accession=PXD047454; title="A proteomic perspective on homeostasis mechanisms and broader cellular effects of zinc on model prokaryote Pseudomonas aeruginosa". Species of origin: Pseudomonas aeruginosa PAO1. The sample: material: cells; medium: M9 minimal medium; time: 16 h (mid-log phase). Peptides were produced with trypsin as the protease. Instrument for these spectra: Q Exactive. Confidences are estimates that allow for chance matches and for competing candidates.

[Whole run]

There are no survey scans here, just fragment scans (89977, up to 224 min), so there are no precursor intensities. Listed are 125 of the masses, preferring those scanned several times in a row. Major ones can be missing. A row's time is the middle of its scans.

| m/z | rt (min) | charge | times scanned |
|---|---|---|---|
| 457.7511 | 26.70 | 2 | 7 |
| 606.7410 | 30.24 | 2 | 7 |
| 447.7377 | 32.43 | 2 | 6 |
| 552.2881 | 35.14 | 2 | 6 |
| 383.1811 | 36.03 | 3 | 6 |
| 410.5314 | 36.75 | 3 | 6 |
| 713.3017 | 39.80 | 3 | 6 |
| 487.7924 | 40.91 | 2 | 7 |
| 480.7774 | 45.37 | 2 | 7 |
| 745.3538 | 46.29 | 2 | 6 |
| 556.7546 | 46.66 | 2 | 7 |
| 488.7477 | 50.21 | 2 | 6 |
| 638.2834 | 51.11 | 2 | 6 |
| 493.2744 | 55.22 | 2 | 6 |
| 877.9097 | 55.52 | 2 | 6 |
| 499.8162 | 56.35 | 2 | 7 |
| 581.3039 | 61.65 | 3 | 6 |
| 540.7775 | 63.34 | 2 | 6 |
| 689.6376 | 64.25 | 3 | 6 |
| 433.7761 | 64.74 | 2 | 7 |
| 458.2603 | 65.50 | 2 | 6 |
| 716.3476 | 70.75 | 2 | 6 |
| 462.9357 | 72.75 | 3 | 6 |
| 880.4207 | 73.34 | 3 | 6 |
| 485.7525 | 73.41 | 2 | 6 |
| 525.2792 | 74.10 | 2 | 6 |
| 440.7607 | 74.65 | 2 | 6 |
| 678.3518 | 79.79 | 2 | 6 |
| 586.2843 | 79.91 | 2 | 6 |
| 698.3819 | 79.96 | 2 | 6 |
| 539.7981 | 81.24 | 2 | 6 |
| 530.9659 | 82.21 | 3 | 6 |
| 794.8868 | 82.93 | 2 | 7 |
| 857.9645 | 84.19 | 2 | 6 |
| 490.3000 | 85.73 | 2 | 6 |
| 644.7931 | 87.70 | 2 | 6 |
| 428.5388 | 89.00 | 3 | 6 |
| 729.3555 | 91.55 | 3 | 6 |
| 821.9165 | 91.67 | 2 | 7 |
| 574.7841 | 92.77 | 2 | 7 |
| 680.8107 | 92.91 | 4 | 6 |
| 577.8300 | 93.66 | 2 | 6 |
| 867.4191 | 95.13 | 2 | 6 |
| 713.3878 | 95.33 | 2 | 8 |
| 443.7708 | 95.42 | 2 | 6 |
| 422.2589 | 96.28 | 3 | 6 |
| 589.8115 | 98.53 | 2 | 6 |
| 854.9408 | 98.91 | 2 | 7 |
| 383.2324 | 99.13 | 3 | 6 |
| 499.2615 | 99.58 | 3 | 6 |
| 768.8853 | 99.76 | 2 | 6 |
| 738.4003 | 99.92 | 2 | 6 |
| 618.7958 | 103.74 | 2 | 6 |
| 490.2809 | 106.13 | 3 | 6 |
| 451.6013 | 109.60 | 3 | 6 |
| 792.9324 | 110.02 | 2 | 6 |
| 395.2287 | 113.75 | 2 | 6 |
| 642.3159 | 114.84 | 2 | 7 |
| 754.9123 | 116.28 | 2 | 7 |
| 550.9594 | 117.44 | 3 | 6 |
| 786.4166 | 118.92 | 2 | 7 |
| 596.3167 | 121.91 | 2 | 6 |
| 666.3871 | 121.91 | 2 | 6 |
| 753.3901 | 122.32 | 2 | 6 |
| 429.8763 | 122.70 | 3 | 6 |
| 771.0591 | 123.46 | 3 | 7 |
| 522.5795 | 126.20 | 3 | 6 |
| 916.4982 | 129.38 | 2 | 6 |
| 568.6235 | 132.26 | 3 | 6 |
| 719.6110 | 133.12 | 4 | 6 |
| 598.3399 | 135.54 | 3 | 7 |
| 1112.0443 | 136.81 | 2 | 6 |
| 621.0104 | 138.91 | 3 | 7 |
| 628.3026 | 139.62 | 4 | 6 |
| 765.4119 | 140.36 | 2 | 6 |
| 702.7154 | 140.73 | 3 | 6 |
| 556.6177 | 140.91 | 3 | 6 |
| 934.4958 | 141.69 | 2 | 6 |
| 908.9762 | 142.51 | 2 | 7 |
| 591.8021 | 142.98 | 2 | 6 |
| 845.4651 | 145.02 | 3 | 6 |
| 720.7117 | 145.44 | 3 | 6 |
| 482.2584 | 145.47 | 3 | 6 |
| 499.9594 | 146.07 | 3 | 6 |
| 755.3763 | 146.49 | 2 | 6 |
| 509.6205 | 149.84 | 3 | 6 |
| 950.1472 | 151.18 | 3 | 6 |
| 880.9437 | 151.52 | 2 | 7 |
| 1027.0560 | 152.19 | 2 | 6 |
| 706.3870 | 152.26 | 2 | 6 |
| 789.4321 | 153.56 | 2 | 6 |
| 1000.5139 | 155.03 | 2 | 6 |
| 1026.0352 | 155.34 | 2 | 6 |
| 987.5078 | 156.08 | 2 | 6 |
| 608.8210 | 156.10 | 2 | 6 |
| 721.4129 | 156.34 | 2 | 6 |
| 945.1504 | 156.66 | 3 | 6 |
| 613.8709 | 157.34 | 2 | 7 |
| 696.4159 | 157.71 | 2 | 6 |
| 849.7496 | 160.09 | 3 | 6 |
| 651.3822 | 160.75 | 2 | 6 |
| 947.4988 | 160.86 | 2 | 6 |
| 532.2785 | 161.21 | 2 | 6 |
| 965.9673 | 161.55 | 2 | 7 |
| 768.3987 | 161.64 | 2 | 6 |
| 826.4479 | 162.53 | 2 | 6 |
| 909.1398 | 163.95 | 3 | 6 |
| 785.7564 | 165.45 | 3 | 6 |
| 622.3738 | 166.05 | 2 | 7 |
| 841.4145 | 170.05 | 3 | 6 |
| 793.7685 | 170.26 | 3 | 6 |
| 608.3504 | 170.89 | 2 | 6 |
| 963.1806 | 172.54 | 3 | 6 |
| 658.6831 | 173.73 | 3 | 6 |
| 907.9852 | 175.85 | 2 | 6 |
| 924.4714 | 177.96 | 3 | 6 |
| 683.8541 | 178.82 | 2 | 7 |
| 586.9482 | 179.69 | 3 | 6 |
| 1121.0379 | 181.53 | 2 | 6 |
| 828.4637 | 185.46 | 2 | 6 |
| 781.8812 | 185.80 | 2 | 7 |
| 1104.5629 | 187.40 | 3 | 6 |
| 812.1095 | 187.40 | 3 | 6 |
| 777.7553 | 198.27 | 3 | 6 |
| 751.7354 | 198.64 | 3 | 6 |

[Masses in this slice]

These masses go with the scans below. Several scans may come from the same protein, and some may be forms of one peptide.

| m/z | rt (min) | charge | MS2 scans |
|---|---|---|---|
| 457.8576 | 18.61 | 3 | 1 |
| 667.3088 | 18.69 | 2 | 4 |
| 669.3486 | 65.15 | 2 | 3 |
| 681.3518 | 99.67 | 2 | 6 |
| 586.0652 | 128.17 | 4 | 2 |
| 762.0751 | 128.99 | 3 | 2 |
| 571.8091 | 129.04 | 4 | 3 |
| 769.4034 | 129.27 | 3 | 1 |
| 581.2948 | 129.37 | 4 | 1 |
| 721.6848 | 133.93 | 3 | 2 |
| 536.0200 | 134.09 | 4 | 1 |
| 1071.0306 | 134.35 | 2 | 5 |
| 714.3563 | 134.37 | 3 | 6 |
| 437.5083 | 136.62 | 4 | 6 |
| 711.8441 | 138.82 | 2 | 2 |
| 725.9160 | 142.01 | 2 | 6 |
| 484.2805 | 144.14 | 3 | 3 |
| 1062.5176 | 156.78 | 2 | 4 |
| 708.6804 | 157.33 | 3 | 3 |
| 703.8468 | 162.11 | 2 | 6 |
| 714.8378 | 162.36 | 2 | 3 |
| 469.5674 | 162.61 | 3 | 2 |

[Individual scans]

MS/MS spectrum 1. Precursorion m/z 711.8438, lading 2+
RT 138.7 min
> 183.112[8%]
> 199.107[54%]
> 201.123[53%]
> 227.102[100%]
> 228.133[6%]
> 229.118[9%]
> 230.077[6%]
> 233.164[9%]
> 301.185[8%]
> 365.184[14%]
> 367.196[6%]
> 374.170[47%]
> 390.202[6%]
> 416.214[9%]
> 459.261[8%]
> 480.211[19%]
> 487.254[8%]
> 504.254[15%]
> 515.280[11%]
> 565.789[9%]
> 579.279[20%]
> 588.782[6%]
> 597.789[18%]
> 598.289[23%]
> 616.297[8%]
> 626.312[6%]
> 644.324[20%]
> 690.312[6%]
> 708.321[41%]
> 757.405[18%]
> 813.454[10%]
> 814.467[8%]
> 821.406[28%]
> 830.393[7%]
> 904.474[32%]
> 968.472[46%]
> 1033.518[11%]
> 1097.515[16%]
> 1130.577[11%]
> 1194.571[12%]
Annotation:
365.184,y3
480.211,y4
579.279,y5
708.321,y6
821.406,y7
968.472,y8
1097.515,y9
1194.571,y10
597.789,y10²⁺
229.118,b2
301.185,y3-CH4SO
416.214,y4-CH4SO
515.280,y5-CH4SO
644.324,y6-CH4SO
690.312,y6-H2O
757.405,y7-CH4SO
904.474,y8-CH4SO
1033.518,y9-CH4SO
1130.577,y10-CH4SO
565.789,y10-CH4SO²⁺
588.782,y10-H2O²⁺
201.123,a2
374.170,int PEF
390.202,int EFI
487.254,int LPEF
616.297,int PEFIE
598.289,y10²⁺ 13C
Top candidate: DLPEFIEVDM[+15.9949]AK
Posterior probability: 0.99
Source protein: Large ribosomal subunit protein bL25 (rplY, Q9HVC4)

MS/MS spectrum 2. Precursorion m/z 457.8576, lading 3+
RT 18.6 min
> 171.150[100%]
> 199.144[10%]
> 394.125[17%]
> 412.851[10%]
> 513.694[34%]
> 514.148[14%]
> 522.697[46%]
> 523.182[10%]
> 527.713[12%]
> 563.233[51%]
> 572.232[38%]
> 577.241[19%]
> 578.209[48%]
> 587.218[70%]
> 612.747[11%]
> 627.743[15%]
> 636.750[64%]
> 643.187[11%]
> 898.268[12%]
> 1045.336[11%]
Annotation:
514.148,y5
643.187,y6
1045.336,y10
587.218,y11²⁺
636.750,y12²⁺
199.144,b2
577.241,b11²⁺
898.268,y9-H2O
578.209,y11-H2O²⁺
627.743,y12-H2O²⁺
171.150,a2
Top candidate: VVKEEGSEEGAAE and a calcium ion in place of two protons (+37.947 Da), position not fixed by the fragments
Posterior probability: 0.90
Source protein: Large ribosomal subunit protein bL25 (rplY, Q9HVC4)

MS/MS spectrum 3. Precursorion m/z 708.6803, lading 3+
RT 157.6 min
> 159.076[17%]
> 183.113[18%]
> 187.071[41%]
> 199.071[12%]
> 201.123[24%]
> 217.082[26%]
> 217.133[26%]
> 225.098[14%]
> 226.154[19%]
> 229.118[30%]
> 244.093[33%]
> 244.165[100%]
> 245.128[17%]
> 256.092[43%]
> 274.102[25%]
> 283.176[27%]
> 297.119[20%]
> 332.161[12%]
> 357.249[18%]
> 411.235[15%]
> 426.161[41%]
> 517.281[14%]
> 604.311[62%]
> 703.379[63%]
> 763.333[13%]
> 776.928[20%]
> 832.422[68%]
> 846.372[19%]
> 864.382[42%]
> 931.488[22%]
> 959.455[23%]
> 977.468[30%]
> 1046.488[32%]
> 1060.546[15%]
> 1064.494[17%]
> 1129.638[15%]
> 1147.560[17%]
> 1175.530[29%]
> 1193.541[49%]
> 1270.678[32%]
Annotation:
244.165,y2
357.249,y3
517.281,y4
604.311,y5
703.379,y6
832.422,y7
931.488,y8
1147.560,y10
297.119,b4
426.161,b5
763.333,b8
864.382,b9
977.468,b10
1064.494,b11
1193.541,b12
226.154,y2-H2O
846.372,b9-H2O
959.455,b10-H2O
1046.488,b11-H2O
1175.530,b12-H2O
159.076,int GE-CO
183.113,int IS-H2O
187.071,int GE
199.071,int SE-H2O
201.123,int IS
217.082,int SE
225.098,int SH
229.118,int EV
244.093,int GGE
Top candidate: [-17.0265]-QAGGEISHTISEVEVSC[+57.0215]LPK
Posterior probability: 0.99
Source protein: Large ribosomal subunit protein bL25 (rplY, Q9HVC4)

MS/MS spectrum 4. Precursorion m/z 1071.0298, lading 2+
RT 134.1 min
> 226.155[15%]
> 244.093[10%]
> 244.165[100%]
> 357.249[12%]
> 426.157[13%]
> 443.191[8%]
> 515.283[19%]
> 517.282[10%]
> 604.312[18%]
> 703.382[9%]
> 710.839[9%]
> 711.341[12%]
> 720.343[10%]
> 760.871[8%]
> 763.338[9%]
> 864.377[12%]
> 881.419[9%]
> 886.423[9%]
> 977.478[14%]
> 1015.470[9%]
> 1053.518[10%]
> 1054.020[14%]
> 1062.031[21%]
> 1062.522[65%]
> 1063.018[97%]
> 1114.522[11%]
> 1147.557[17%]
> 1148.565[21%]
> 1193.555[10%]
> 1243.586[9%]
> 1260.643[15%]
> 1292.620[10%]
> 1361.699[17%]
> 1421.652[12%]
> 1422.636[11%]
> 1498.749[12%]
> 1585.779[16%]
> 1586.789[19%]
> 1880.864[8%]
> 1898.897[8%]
Relative to scan 3, this peptide measures about 17.03 Da heavier. Recurring here: scan 3's y2, y3, y4, y5, y6 and y10. Shifted by that mass: that scan's b5 to 443.191, b9 to 881.419.
Annotation:
244.165,y2
357.249,y3
517.282,y4
604.312,y5
703.382,y6
1147.557,y10
1260.643,y11
1361.699,y12
1498.749,y13
1585.779,y14
443.191,b5
881.419,b9
226.155,y2-H2O
426.157,b5-NH3
763.338,b8-NH3
864.377,b9-NH3
977.478,b10-NH3
1193.555,b12-NH3
1292.620,b13-NH3
1421.652,b14-NH3
710.839,b14-H2O²⁺
711.341,b14-NH3²⁺
760.871,b15-NH3²⁺
1880.864,b18-NH3
1062.031,parent-H2O²⁺
1062.522,parent-NH3²⁺
244.093,int GGE
1063.018,parent-NH3²⁺ 13C
1148.565,y10 13C
1586.789,y14 13C
Top candidate: QAGGEISHTISEVEVSC[+57.0215]LPK
Posterior probability: 0.99
Source protein: Large ribosomal subunit protein bL25 (rplY, Q9HVC4)
Probably mixed in: EGDEILELEVEGGEQPAEAK/2 at m/z 1071.51, with y5 515.283, y9 886.423, y10 1015.470, y12 1243.586

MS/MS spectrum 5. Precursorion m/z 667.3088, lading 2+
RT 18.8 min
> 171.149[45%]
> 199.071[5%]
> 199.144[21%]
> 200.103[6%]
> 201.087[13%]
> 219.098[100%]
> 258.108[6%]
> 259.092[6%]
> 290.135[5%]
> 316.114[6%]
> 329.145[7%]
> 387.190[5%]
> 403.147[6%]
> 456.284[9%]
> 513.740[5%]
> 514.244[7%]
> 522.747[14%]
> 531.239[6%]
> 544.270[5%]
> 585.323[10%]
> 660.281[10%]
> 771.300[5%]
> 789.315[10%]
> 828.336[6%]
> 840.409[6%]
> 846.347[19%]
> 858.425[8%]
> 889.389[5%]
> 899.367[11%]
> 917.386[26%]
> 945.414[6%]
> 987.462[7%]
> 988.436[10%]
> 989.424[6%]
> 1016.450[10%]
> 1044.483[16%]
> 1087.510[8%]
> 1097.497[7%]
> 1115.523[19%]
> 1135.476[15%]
Annotation:
219.098,y2
290.135,y3
1135.476,y11
199.144,b2
456.284,b4
585.323,b5
858.425,b8
987.462,b9
1044.483,b10
522.747,b10²⁺
1115.523,b11
201.087,y2-H2O
329.145,y4-H2O
840.409,b8-H2O
513.740,b10-H2O²⁺
171.149,a2
200.103,int GAA
258.108,int EGA
259.092,int EE
316.114,int EEG
387.190,int KEE
403.147,int EEGS
514.244,b10-H2O²⁺ 13C
Top candidate: VVKEEGSEEGAAE
Posterior probability: 0.99
Source protein: Large ribosomal subunit protein bL25 (rplY, Q9HVC4)

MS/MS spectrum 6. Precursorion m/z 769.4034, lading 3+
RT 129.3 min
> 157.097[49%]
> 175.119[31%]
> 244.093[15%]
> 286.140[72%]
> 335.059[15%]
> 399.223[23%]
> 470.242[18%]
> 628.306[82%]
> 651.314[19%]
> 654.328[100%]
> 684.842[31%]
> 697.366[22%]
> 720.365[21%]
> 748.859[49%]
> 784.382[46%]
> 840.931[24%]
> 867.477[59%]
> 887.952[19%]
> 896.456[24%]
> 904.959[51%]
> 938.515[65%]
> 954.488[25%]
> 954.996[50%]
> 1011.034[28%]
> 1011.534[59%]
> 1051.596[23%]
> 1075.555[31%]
Annotation:
175.119,y1
470.242,y4
697.366,y6
867.477,y8
938.515,y9
1051.596,y10
748.859,y14²⁺
784.382,y15²⁺
840.931,y16²⁺
904.959,y17²⁺
954.488,y18²⁺
1011.034,y19²⁺
1075.555,y20²⁺
157.097,b2
286.140,b3
399.223,b4
628.306,b12²⁺
684.842,b13²⁺
720.365,b14²⁺
896.456,y17-NH3²⁺
954.996,y18²⁺ 13C
1011.534,y19²⁺ 13C
Top candidate: GVELVQLAHGNDLAVANIHASR plus a sodium ion in place of a proton (+21.982 Da), site not determined
Posterior probability: 0.90
Source protein: Large ribosomal subunit protein bL25 (rplY, Q9HVC4)

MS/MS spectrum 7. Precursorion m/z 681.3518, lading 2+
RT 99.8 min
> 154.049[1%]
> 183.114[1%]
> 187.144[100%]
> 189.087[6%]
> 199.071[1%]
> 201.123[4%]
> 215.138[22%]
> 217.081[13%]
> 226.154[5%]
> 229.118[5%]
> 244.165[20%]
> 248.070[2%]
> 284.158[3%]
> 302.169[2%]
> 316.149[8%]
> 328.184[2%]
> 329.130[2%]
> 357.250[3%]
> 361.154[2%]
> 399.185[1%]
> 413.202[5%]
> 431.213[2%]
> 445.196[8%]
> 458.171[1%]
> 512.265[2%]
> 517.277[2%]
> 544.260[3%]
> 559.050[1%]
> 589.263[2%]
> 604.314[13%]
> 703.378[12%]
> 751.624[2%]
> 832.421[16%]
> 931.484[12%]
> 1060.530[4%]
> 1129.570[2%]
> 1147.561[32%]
Relative to scan 4, this peptide measures about 779.36 Da lighter. Shared peaks include scan 4's y2, y3, y4, y5, y6 and y10.
Annotation:
244.165,y2
357.250,y3
517.277,y4
604.314,y5
703.378,y6
832.421,y7
931.484,y8
1060.530,y9
1147.561,y10
215.138,b2
302.169,b3
431.213,b4
226.154,y2-H2O
284.158,b3-H2O
413.202,b4-H2O
512.265,b5-H2O
187.144,a2
183.114,int IS-H2O
189.087,int SE-CO
199.071,int SE-H2O
201.123,int IS
217.081,int SE
229.118,int EV
248.070,int SC[+57.0215]
316.149,int SEV
328.184,int VEV
361.154,int SC[+57.0215]L
Top candidate: TISEVEVSC[+57.0215]LPK
Posterior probability: 0.99
Source protein: Large ribosomal subunit protein bL25 (rplY, Q9HVC4)

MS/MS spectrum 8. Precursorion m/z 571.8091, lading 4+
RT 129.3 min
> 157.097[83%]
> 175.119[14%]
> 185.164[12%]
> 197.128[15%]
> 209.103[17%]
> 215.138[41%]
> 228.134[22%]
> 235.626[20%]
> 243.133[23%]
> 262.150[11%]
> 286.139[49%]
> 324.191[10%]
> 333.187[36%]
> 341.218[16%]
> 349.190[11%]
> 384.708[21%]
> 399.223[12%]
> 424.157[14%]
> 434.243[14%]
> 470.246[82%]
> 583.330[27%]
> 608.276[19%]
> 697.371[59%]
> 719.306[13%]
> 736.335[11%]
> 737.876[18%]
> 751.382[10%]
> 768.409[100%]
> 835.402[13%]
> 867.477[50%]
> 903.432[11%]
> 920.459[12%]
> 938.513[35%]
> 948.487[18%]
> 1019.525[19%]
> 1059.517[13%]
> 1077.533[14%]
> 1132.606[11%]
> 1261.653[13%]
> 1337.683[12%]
Against scan 6, the neutral mass is about 21.98 Da lighter. Recurring here: scan 6's b2, b3, b4, y1, y4, y6, y8 and y9. Moved by the same mass, divided by the ion's charge: that scan's y14²⁺ to 737.876.
Annotation:
175.119,y1
262.150,y2
333.187,y3
470.246,y4
235.626,y4²⁺
583.330,y5
697.371,y6
349.190,y6²⁺
768.409,y7
384.708,y7²⁺
867.477,y8
434.243,y8²⁺
938.513,y9
1337.683,y13
737.876,y14²⁺
157.097,b2
286.139,b3
399.223,b4
751.382,y7-NH3
209.103,int AH
215.138,int EL-CO
228.134,int VQ
243.133,int EL
341.218,int LVQ
424.157,int HGND
Top candidate: GVELVQLAHGNDLAVANIHASR
Posterior probability: 0.99
Source protein: Large ribosomal subunit protein bL25 (rplY, Q9HVC4)

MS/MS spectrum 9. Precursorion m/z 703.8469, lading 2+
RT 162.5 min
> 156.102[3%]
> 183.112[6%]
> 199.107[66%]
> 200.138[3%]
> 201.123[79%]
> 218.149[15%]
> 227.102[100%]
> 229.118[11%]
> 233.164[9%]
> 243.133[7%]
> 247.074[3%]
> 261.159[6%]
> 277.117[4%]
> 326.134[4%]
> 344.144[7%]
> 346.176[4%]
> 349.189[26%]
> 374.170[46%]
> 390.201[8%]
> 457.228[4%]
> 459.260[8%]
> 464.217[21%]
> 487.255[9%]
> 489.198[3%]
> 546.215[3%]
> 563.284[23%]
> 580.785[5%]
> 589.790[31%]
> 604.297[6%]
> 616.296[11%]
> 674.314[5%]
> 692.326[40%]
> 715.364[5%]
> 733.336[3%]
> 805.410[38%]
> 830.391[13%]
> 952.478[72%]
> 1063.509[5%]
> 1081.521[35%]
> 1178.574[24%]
Compared with scan 1, the neutral mass is about 15.99 Da lighter. Shared peaks include scan 1's b2. Shifted by that mass: scan 1's y3 to 349.189, y4 to 464.217, y5 to 563.284, y6 to 692.326, y7 to 805.410.
Annotation:
218.149,y2
349.189,y3
464.217,y4
563.284,y5
692.326,y6
805.410,y7
952.478,y8
1081.521,y9
1178.574,y10
589.790,y10²⁺
229.118,b2
715.364,b6
200.138,y2-H2O
674.314,y6-H2O
1063.509,y9-H2O
580.785,y10-H2O²⁺
201.123,a2
199.107,int PE-CO
227.102,int PE
233.164,int FI-CO
243.133,int IE
247.074,int DM
261.159,int FI
277.117,int EF
326.134,int EVD-H2O
344.144,int EVD
374.170,int PEF
390.201,int EFI
457.228,int IEVD
487.255,int LPEF
616.296,int PEFIE
Top candidate: DLPEFIEVDMAK
Posterior probability: 0.99
Source protein: Large ribosomal subunit protein bL25 (rplY, Q9HVC4)

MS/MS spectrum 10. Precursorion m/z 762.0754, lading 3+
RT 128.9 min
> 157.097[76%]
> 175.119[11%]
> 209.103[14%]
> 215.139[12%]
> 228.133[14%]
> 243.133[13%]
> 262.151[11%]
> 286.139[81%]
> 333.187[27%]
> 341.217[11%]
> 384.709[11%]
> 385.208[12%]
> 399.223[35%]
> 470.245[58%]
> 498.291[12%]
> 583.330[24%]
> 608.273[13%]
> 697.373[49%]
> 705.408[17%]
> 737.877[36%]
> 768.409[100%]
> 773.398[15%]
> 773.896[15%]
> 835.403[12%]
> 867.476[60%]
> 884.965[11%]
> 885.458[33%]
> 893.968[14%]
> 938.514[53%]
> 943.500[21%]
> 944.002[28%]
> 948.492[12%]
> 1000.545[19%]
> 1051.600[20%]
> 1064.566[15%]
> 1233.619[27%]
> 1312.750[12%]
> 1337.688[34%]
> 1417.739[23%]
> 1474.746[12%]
The same neutral mass as scan 8, at another charge and at about the same time. The peaks in common include scan 8's y5, y6, y7, y7²⁺, y8, y9, y13 and y14²⁺.
Annotation:
175.119,y1
262.151,y2
333.187,y3
470.245,y4
583.330,y5
697.373,y6
768.409,y7
384.709,y7²⁺
867.476,y8
938.514,y9
1051.600,y10
1337.688,y13
1474.746,y14
737.877,y14²⁺
773.398,y15²⁺
893.968,y17²⁺
943.500,y18²⁺
1064.566,y20²⁺
157.097,b2
286.139,b3
399.223,b4
498.291,b5
1233.619,b12
1417.739,b14
884.965,y17-H2O²⁺
885.458,y17-NH3²⁺
209.103,int AH
215.139,int EL-CO
228.133,int VQ
243.133,int EL
341.217,int LVQ
773.896,y15²⁺ 13C
944.002,y18²⁺ 13C
Top candidate: GVELVQLAHGNDLAVANIHASR
Posterior probability: 0.99
Source protein: Large ribosomal subunit protein bL25 (rplY, Q9HVC4)

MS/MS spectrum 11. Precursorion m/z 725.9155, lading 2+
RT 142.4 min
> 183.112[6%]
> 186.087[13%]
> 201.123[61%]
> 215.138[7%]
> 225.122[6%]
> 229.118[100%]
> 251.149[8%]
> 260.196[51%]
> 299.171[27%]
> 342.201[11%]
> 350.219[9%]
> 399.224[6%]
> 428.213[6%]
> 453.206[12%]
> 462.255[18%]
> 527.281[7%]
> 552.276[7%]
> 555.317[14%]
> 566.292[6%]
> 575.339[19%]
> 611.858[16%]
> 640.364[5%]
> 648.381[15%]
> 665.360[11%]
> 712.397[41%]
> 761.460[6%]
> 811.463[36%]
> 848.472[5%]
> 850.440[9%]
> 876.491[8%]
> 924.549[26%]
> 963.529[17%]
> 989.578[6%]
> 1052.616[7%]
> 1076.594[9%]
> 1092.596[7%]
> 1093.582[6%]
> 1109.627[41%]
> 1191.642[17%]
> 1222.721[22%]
Annotation:
260.196,y2
462.255,y4
575.339,y5
712.397,y6
811.463,y7
924.549,y8
1052.616,y9
1109.627,y10
555.317,y10²⁺
1222.721,y11
611.858,y11²⁺
229.118,b2
342.201,b3
399.224,b4
527.281,b5
640.364,b6
876.491,b8
989.578,b9
1191.642,b11
1092.596,y10-NH3
201.123,a2
186.087,int GQ
251.149,int HL
299.171,int LGQ
350.219,int IVH
428.213,int ELGQ
453.206,int HLSD
Top candidate: VELGQIVHLSDLK
Posterior probability: 0.99
Source protein: Large ribosomal subunit protein bL25 (rplY, Q9HVC4)

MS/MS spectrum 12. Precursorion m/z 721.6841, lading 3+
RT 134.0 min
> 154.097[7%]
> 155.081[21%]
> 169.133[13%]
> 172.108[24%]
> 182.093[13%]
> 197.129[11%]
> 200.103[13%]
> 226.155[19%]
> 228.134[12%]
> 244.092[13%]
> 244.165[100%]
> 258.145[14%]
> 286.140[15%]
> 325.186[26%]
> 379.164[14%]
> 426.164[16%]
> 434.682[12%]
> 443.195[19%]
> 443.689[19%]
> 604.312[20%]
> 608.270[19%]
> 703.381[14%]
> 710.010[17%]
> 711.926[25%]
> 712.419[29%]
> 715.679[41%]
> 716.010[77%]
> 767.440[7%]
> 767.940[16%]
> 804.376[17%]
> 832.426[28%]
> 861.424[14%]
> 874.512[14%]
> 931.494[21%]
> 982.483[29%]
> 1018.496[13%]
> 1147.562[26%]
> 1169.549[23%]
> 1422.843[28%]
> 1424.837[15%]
Annotation:
244.165,y2
604.312,y5
703.381,y6
832.426,y7
931.494,y8
1169.549,y10
982.483,y18²⁺
200.103,b2
226.155,y2-H2O
182.093,b2-H2O
426.164,b5-NH3
608.270,b12-NH3²⁺
172.108,a2
715.679,parent-H2O³⁺
716.010,parent-NH3³⁺
244.092,int GGE
Top candidate: QAGGEISHTISEVEVSC[+57.0215]LPK, carrying a sodium ion in place of a proton (+21.982 Da) at an undetermined site
Posterior probability: 0.40
Source protein: Large ribosomal subunit protein bL25 (rplY, Q9HVC4), if the peptide is right

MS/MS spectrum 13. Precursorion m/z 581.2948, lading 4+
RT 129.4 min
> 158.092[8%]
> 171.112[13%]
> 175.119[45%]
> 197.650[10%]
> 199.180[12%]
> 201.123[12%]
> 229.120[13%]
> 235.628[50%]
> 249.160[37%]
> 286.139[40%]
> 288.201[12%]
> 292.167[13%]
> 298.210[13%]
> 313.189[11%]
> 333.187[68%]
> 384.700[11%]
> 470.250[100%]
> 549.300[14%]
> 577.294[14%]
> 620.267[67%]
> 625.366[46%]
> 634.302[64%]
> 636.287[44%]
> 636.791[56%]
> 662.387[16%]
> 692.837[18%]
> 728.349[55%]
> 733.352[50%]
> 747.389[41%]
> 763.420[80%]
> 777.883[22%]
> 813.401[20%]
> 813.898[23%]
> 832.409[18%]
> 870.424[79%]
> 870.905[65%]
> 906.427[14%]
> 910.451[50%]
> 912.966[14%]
Annotation:
175.119,y1
333.187,y3
470.250,y4
235.628,y4²⁺
292.167,y5²⁺
286.139,b3
636.287,b12²⁺
692.837,b13²⁺
728.349,b14²⁺
777.883,b15²⁺
813.401,b16²⁺
870.424,b17²⁺
158.092,y1-NH3
171.112,int AV
201.123,int VE-CO
229.120,int VE
313.189,int QLA
636.791,b12²⁺ 13C
813.898,b16²⁺ 13C
Top candidate: GVELVQLAHGNDLAVANIHASR, carrying a calcium ion in place of two protons (+37.947 Da) at an undetermined site
Posterior probability: 0.40
Source protein: Large ribosomal subunit protein bL25 (rplY, Q9HVC4), if the peptide is right

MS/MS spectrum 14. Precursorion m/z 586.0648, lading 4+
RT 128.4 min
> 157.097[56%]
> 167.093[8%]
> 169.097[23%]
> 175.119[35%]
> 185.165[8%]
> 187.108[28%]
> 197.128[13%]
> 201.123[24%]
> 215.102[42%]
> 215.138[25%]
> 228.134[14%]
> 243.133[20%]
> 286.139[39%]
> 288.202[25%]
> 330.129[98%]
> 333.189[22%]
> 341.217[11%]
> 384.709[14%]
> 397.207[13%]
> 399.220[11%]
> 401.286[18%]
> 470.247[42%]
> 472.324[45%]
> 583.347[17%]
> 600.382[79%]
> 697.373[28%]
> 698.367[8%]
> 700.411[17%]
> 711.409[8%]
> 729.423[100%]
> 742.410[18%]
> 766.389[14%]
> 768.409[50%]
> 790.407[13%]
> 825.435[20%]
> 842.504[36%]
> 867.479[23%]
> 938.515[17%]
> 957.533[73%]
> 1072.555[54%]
Against scan 8, the neutral mass is about 57.02 Da heavier. The peaks in common include scan 8's y1, y3, y4, y6, y7, y7²⁺, y8 and y9. Moved by the same mass, divided by the ion's charge: scan 8's y14²⁺ to 766.389.
Annotation:
175.119,y1
333.189,y3
470.247,y4
697.373,y6
768.409,y7
384.709,y7²⁺
867.479,y8
938.515,y9
766.389,y14²⁺
157.097,b2
286.139,b3
399.220,b4
341.217,int LVQ
Top candidate: GVELVQLAH[+57.0215]GNDLAVANIHASR
Posterior probability: 0.70
Source protein: Large ribosomal subunit protein bL25 (rplY, Q9HVC4), if the peptide is right

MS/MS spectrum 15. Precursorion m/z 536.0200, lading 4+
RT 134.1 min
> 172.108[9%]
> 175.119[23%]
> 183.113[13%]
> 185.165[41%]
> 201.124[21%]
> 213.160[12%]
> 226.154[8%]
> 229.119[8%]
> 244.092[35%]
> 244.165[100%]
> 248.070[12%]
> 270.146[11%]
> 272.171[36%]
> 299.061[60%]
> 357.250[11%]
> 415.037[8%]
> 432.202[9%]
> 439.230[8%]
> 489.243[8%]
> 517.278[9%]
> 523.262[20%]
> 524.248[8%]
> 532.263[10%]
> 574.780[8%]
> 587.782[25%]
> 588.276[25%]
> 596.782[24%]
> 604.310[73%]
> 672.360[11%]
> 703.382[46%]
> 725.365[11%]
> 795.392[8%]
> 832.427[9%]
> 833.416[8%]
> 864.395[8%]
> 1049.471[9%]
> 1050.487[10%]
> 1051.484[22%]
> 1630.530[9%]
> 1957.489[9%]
Same neutral mass as scan 4, at another charge and at about the same time. Recurring here: that scan's y2, y3, y4, y5 and y6.
Annotation:
244.165,y2
357.250,y3
517.278,y4
604.310,y5
703.382,y6
832.427,y7
226.154,y2-H2O
864.395,b9-NH3
432.202,b9-H2O²⁺
489.243,b10-NH3²⁺
532.263,b11-H2O²⁺
596.782,b12-H2O²⁺
172.108,a2
183.113,int IS-H2O
201.124,int IS
229.119,int EV
244.092,int GGE
248.070,int SC[+57.0215]
439.230,int ISHT
Top candidate: QAGGEISHTISEVEVSC[+57.0215]LPK
Posterior probability: 0.90
Source protein: Large ribosomal subunit protein bL25 (rplY, Q9HVC4)

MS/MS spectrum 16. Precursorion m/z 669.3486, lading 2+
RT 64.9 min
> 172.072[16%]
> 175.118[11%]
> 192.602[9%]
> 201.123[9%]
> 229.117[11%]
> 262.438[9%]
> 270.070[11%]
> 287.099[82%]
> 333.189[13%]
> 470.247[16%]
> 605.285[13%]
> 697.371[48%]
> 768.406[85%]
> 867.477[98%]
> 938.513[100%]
Compared with scan 10, the neutral mass is about 946.52 Da lighter. The peaks in common include scan 10's y1, y3, y4, y6, y7, y8 and y9. Shifted by that mass: scan 10's b12 to 287.099 (b3 here).
Annotation:
175.118,y1
333.189,y3
470.247,y4
697.371,y6
768.406,y7
867.477,y8
938.513,y9
172.072,b2
287.099,b3
270.070,b3-NH3
201.123,int DL-CO
229.117,int DL
Top candidate: GNDLAVANIHASR
Posterior probability: 0.99
Source protein: Large ribosomal subunit protein bL25 (rplY, Q9HVC4)

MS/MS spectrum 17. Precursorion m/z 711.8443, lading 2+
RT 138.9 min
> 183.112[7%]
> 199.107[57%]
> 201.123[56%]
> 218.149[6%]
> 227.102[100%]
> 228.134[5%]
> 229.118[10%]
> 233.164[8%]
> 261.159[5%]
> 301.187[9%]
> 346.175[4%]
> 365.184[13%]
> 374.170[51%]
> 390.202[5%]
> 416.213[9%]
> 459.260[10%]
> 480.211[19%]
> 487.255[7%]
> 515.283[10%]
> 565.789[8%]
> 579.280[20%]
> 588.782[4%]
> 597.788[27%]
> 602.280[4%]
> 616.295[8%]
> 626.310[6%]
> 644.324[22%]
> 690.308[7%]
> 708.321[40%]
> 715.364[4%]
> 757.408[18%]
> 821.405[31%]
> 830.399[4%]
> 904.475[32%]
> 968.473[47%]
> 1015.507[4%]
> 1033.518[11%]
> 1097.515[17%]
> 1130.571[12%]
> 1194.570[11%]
Same precursor as scan 1 and at about the same time. Recurring here: scan 1's y4, y5, y6, y7, y8, y9, y10 and y10²⁺.
Annotation:
218.149,y2
365.184,y3
480.211,y4
579.280,y5
708.321,y6
821.405,y7
968.473,y8
1097.515,y9
1194.570,y10
597.788,y10²⁺
229.118,b2
602.280,b5
715.364,b6
301.187,y3-CH4SO
416.213,y4-CH4SO
515.283,y5-CH4SO
644.324,y6-CH4SO
690.308,y6-H2O
757.408,y7-CH4SO
904.475,y8-CH4SO
1033.518,y9-CH4SO
1130.571,y10-CH4SO
565.789,y10-CH4SO²⁺
588.782,y10-H2O²⁺
201.123,a2
199.107,int PE-CO
227.102,int PE
233.164,int FI-CO
261.159,int FI
374.170,int PEF
390.202,int EFI
487.255,int LPEF
616.295,int PEFIE
Top candidate: DLPEFIEVDM[+15.9949]AK
Posterior probability: 0.99
Source protein: Large ribosomal subunit protein bL25 (rplY, Q9HVC4)

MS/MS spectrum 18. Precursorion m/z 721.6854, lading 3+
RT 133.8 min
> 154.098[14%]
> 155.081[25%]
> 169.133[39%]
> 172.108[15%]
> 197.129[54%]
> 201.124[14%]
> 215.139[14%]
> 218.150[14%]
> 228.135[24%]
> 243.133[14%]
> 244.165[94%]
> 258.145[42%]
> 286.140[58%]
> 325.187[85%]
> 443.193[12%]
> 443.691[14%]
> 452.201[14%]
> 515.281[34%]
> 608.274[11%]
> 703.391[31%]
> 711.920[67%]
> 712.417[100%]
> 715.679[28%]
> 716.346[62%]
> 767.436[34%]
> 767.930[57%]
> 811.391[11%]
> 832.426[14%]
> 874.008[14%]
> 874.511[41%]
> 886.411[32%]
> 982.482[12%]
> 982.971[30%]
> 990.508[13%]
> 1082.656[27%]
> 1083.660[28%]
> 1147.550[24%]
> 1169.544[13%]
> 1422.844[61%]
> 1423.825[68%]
Annotation:
244.165,y2
703.391,y6
832.426,y7
1169.544,y10
982.482,y18²⁺
443.193,b5
608.274,b12-NH3²⁺
172.108,a2
715.679,parent-H2O³⁺
Top candidate: QAGGEISHTISEVEVSC[+57.0215]LPK and a sodium ion in place of a proton (+21.982 Da), position not fixed by the fragments
Posterior probability: 0.40
Source protein: Large ribosomal subunit protein bL25 (rplY, Q9HVC4), if the peptide is right

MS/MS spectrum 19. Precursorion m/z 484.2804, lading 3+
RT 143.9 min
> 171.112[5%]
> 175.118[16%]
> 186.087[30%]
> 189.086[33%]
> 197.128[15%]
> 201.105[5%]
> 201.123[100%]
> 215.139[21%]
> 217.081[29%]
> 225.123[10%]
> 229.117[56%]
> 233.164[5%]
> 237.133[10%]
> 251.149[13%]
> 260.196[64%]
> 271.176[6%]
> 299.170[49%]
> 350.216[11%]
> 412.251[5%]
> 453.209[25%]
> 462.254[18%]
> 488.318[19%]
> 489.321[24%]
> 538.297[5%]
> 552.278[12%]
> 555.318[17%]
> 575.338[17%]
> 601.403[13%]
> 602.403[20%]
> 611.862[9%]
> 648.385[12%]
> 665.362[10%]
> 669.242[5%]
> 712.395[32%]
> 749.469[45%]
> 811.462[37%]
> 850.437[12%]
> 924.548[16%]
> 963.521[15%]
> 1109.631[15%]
Same neutral mass as scan 11, at another charge. Recurring here: that scan's y4, y5, y6, y7, y8, y10, y10²⁺ and y11²⁺.
Annotation:
260.196,y2
462.254,y4
575.338,y5
712.395,y6
811.462,y7
924.548,y8
1109.631,y10
555.318,y10²⁺
611.862,y11²⁺
229.117,b2
201.123,a2
171.112,int LG
186.087,int GQ
237.133,int VH
251.149,int HL
299.170,int LGQ
350.216,int IVH
412.251,int LGQI
453.209,int HLSD
Top candidate: VELGQIVHLSDLK
Posterior probability: 0.99
Source protein: Large ribosomal subunit protein bL25 (rplY, Q9HVC4)

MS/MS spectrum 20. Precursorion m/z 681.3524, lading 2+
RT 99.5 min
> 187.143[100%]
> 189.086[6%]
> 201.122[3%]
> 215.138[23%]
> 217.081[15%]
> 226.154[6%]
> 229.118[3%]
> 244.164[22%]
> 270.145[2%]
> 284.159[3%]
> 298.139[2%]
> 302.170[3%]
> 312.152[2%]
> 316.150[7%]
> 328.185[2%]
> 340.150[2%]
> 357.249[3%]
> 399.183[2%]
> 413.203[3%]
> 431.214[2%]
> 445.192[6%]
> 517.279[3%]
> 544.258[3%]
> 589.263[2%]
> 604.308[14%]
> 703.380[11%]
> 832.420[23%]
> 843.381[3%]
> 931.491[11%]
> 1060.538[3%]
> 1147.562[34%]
The same precursor as scan 7 and at about the same time. Shared peaks include scan 7's y3, y4, y5, y6, y7, y8, y9 and y10.
Annotation:
244.164,y2
357.249,y3
517.279,y4
604.308,y5
703.380,y6
832.420,y7
931.491,y8
1060.538,y9
1147.562,y10
215.138,b2
302.170,b3
431.214,b4
226.154,y2-H2O
284.159,b3-H2O
413.203,b4-H2O
187.143,a2
189.086,int SE-CO
201.122,int IS
217.081,int SE
229.118,int EV
298.139,int SEV-H2O
316.150,int SEV
328.185,int VEV
445.192,int SEVE
Top candidate: TISEVEVSC[+57.0215]LPK
Posterior probability: 0.99
Source protein: Large ribosomal subunit protein bL25 (rplY, Q9HVC4)

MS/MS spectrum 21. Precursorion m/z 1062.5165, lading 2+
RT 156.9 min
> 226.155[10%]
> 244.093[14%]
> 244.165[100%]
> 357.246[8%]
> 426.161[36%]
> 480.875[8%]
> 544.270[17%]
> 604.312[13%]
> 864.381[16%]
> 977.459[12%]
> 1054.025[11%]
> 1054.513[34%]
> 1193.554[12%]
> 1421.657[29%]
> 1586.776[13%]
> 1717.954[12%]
The same neutral mass as scan 3, in a different charge state. The peaks in common include scan 3's b5, b9, b10, b12, y2, y3 and y5.
Annotation:
244.165,y2
357.246,y3
604.312,y5
426.161,b5
864.381,b9
977.459,b10
1193.554,b12
1421.657,b14
226.155,y2-H2O
1054.025,parent-NH3²⁺
244.093,int GGE
Top candidate: [-17.0265]-QAGGEISHTISEVEVSC[+57.0215]LPK
Posterior probability: 0.90
Source protein: Large ribosomal subunit protein bL25 (rplY, Q9HVC4)

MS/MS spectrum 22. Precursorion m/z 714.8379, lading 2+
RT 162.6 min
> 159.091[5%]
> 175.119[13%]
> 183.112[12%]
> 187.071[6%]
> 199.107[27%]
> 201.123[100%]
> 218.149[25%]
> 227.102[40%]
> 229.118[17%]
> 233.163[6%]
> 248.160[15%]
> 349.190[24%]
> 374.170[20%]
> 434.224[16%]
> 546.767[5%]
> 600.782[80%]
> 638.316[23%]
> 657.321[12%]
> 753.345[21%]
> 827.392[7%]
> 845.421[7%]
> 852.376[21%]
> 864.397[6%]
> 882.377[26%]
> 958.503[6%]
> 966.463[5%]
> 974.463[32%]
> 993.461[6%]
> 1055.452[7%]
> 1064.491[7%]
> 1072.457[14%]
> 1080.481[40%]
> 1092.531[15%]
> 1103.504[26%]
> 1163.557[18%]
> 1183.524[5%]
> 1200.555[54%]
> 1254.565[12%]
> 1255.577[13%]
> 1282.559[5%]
Against scan 9, the neutral mass is about 21.98 Da heavier. Shared peaks include that scan's b2, y2 and y3. Moved by the same mass, divided by the ion's charge: scan 9's y7 to 827.392, y8 to 974.463, y9 to 1103.504, y10 to 1200.555, y10²⁺ to 600.782.
Annotation:
218.149,y2
349.190,y3
827.392,y7
974.463,y8
1103.504,y9
1200.555,y10
600.782,y10²⁺
657.321,y11²⁺
229.118,b2
1080.481,b9
1282.559,b11
1183.524,y10-NH3
201.123,a2
1254.565,a11
199.107,int PE-CO
227.102,int PE
374.170,int PEF
1255.577,a11 13C
Top candidate: DLPEFIEVDMAK + a sodium ion in place of a proton (+21.982 Da) (site open)
Posterior probability: 0.90
Source protein: Large ribosomal subunit protein bL25 (rplY, Q9HVC4)

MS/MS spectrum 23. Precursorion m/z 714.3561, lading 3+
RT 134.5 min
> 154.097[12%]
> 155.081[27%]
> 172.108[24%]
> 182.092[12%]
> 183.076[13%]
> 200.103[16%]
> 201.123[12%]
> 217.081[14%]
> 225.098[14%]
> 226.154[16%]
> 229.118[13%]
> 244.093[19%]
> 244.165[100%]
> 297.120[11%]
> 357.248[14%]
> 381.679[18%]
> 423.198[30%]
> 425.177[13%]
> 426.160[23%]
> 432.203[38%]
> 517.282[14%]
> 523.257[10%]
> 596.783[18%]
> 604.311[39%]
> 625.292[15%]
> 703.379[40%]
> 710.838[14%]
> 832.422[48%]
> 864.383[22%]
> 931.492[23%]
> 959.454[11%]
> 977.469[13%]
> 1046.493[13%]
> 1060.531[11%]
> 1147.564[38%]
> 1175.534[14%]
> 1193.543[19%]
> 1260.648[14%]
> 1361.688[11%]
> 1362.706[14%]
Same neutral mass as scan 4, at another charge and at about the same time. Shared peaks include scan 4's y2, y3, y4, y5, y6, y10, y11 and y12.
Annotation:
244.165,y2
357.248,y3
517.282,y4
604.311,y5
703.379,y6
832.422,y7
931.492,y8
1060.531,y9
1147.564,y10
1260.648,y11
1361.688,y12
200.103,b2
226.154,y2-H2O
182.092,b2-H2O
183.076,b2-NH3
297.120,b4-NH3
425.177,b5-H2O
426.160,b5-NH3
625.292,b7-H2O
381.679,b8-H2O²⁺
864.383,b9-NH3
432.203,b9-H2O²⁺
977.469,b10-NH3
1193.543,b12-NH3
596.783,b12-H2O²⁺
710.838,b14-H2O²⁺
172.108,a2
201.123,int IS
217.081,int SE
225.098,int SH
229.118,int EV
244.093,int GGE
Top candidate: QAGGEISHTISEVEVSC[+57.0215]LPK
Posterior probability: 0.99
Source protein: Large ribosomal subunit protein bL25 (rplY, Q9HVC4)

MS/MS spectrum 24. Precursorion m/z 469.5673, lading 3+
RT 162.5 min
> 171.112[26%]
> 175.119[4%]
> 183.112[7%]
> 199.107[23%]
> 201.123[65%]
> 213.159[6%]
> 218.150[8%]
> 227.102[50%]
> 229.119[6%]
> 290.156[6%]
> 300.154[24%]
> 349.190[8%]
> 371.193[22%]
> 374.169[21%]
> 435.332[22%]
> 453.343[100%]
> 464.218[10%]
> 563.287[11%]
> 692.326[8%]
Same neutral mass as scan 9, at another charge and at about the same time. Shared peaks include scan 9's b2, y2, y3, y4, y5 and y6.
Annotation:
218.150,y2
349.190,y3
464.218,y4
563.287,y5
692.326,y6
229.119,b2
201.123,a2
374.169,int PEF
Top candidate: DLPEFIEVDMAK
Posterior probability: 0.99
Source protein: Large ribosomal subunit protein bL25 (rplY, Q9HVC4)

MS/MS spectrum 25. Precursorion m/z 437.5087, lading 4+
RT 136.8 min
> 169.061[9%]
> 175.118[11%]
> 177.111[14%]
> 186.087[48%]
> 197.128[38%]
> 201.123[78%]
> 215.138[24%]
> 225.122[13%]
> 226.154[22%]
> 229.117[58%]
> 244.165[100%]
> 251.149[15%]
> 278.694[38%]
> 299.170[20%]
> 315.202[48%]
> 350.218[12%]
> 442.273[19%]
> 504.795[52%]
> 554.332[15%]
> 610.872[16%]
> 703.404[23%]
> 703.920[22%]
Annotation:
244.165,y2
315.202,y3
278.694,y5²⁺
504.795,y9²⁺
554.332,y10²⁺
610.872,y11²⁺
703.404,y13²⁺
229.117,b2
226.154,y2-H2O
201.123,a2
186.087,int GQ
251.149,int HL
299.170,int LGQ
350.218,int IVH
Top candidate: VELGQIVHLSDLKAPK
Posterior probability: 0.99
Source protein: Large ribosomal subunit protein bL25 (rplY, Q9HVC4)

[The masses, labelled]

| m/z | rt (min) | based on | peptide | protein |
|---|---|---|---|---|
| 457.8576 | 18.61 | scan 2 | VVKEEGSEEGAAE with a calcium ion in place of two protons (+37.947 Da) (unlocalised) | rplY |
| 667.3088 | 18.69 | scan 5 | VVKEEGSEEGAAE | rplY |
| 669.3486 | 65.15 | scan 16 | GNDLAVANIHASR | rplY |
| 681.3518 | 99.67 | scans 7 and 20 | TISEVEVSC[+57.0215]LPK | rplY |
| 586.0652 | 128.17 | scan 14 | GVELVQLAH[+57.0215]GNDLAVANIHASR (uncertain) | rplY, if the peptide is right |
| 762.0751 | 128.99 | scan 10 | GVELVQLAHGNDLAVANIHASR | rplY |
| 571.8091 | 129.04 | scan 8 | GVELVQLAHGNDLAVANIHASR | rplY |
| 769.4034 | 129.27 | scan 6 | GVELVQLAHGNDLAVANIHASR plus a sodium ion in place of a proton (+21.982 Da), site not determined | rplY |
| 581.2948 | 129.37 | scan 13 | GVELVQLAHGNDLAVANIHASR with a calcium ion in place of two protons (+37.947 Da) (unlocalised) (only a guess) | rplY, if the peptide is right |
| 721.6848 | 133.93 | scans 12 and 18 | QAGGEISHTISEVEVSC[+57.0215]LPK plus a sodium ion in place of a proton (+21.982 Da), site not determined (only a guess) | rplY, if the peptide is right |
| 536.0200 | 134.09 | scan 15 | QAGGEISHTISEVEVSC[+57.0215]LPK | rplY |
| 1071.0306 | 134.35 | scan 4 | QAGGEISHTISEVEVSC[+57.0215]LPK | rplY |
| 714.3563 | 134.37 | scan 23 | QAGGEISHTISEVEVSC[+57.0215]LPK | rplY |
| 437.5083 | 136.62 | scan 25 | VELGQIVHLSDLKAPK | rplY |
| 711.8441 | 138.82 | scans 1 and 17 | DLPEFIEVDM[+15.9949]AK | rplY |
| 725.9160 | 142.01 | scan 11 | VELGQIVHLSDLK | rplY |
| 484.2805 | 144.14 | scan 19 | VELGQIVHLSDLK | rplY |
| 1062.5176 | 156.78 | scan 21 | [-17.0265]-QAGGEISHTISEVEVSC[+57.0215]LPK | rplY |
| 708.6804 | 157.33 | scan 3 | [-17.0265]-QAGGEISHTISEVEVSC[+57.0215]LPK | rplY |
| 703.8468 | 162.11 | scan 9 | DLPEFIEVDMAK | rplY |
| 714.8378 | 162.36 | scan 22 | DLPEFIEVDMAK with a sodium ion in place of a proton (+21.982 Da); the site is not settled | rplY |
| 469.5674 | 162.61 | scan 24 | DLPEFIEVDMAK | rplY |

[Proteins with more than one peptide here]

- Scans 1, 2, 3, 4, 5, 6, 7, 8, 9, 10, 11, 15, 16, 17, 19, 20, 21, 22, 23, 24 and 25: 8 peptides of Large ribosomal subunit protein bL25 (rplY, Q9HVC4). These scans cover residues 122-204 of its 204 residues. Scans 12, 13, 14 and 18 may belong here too.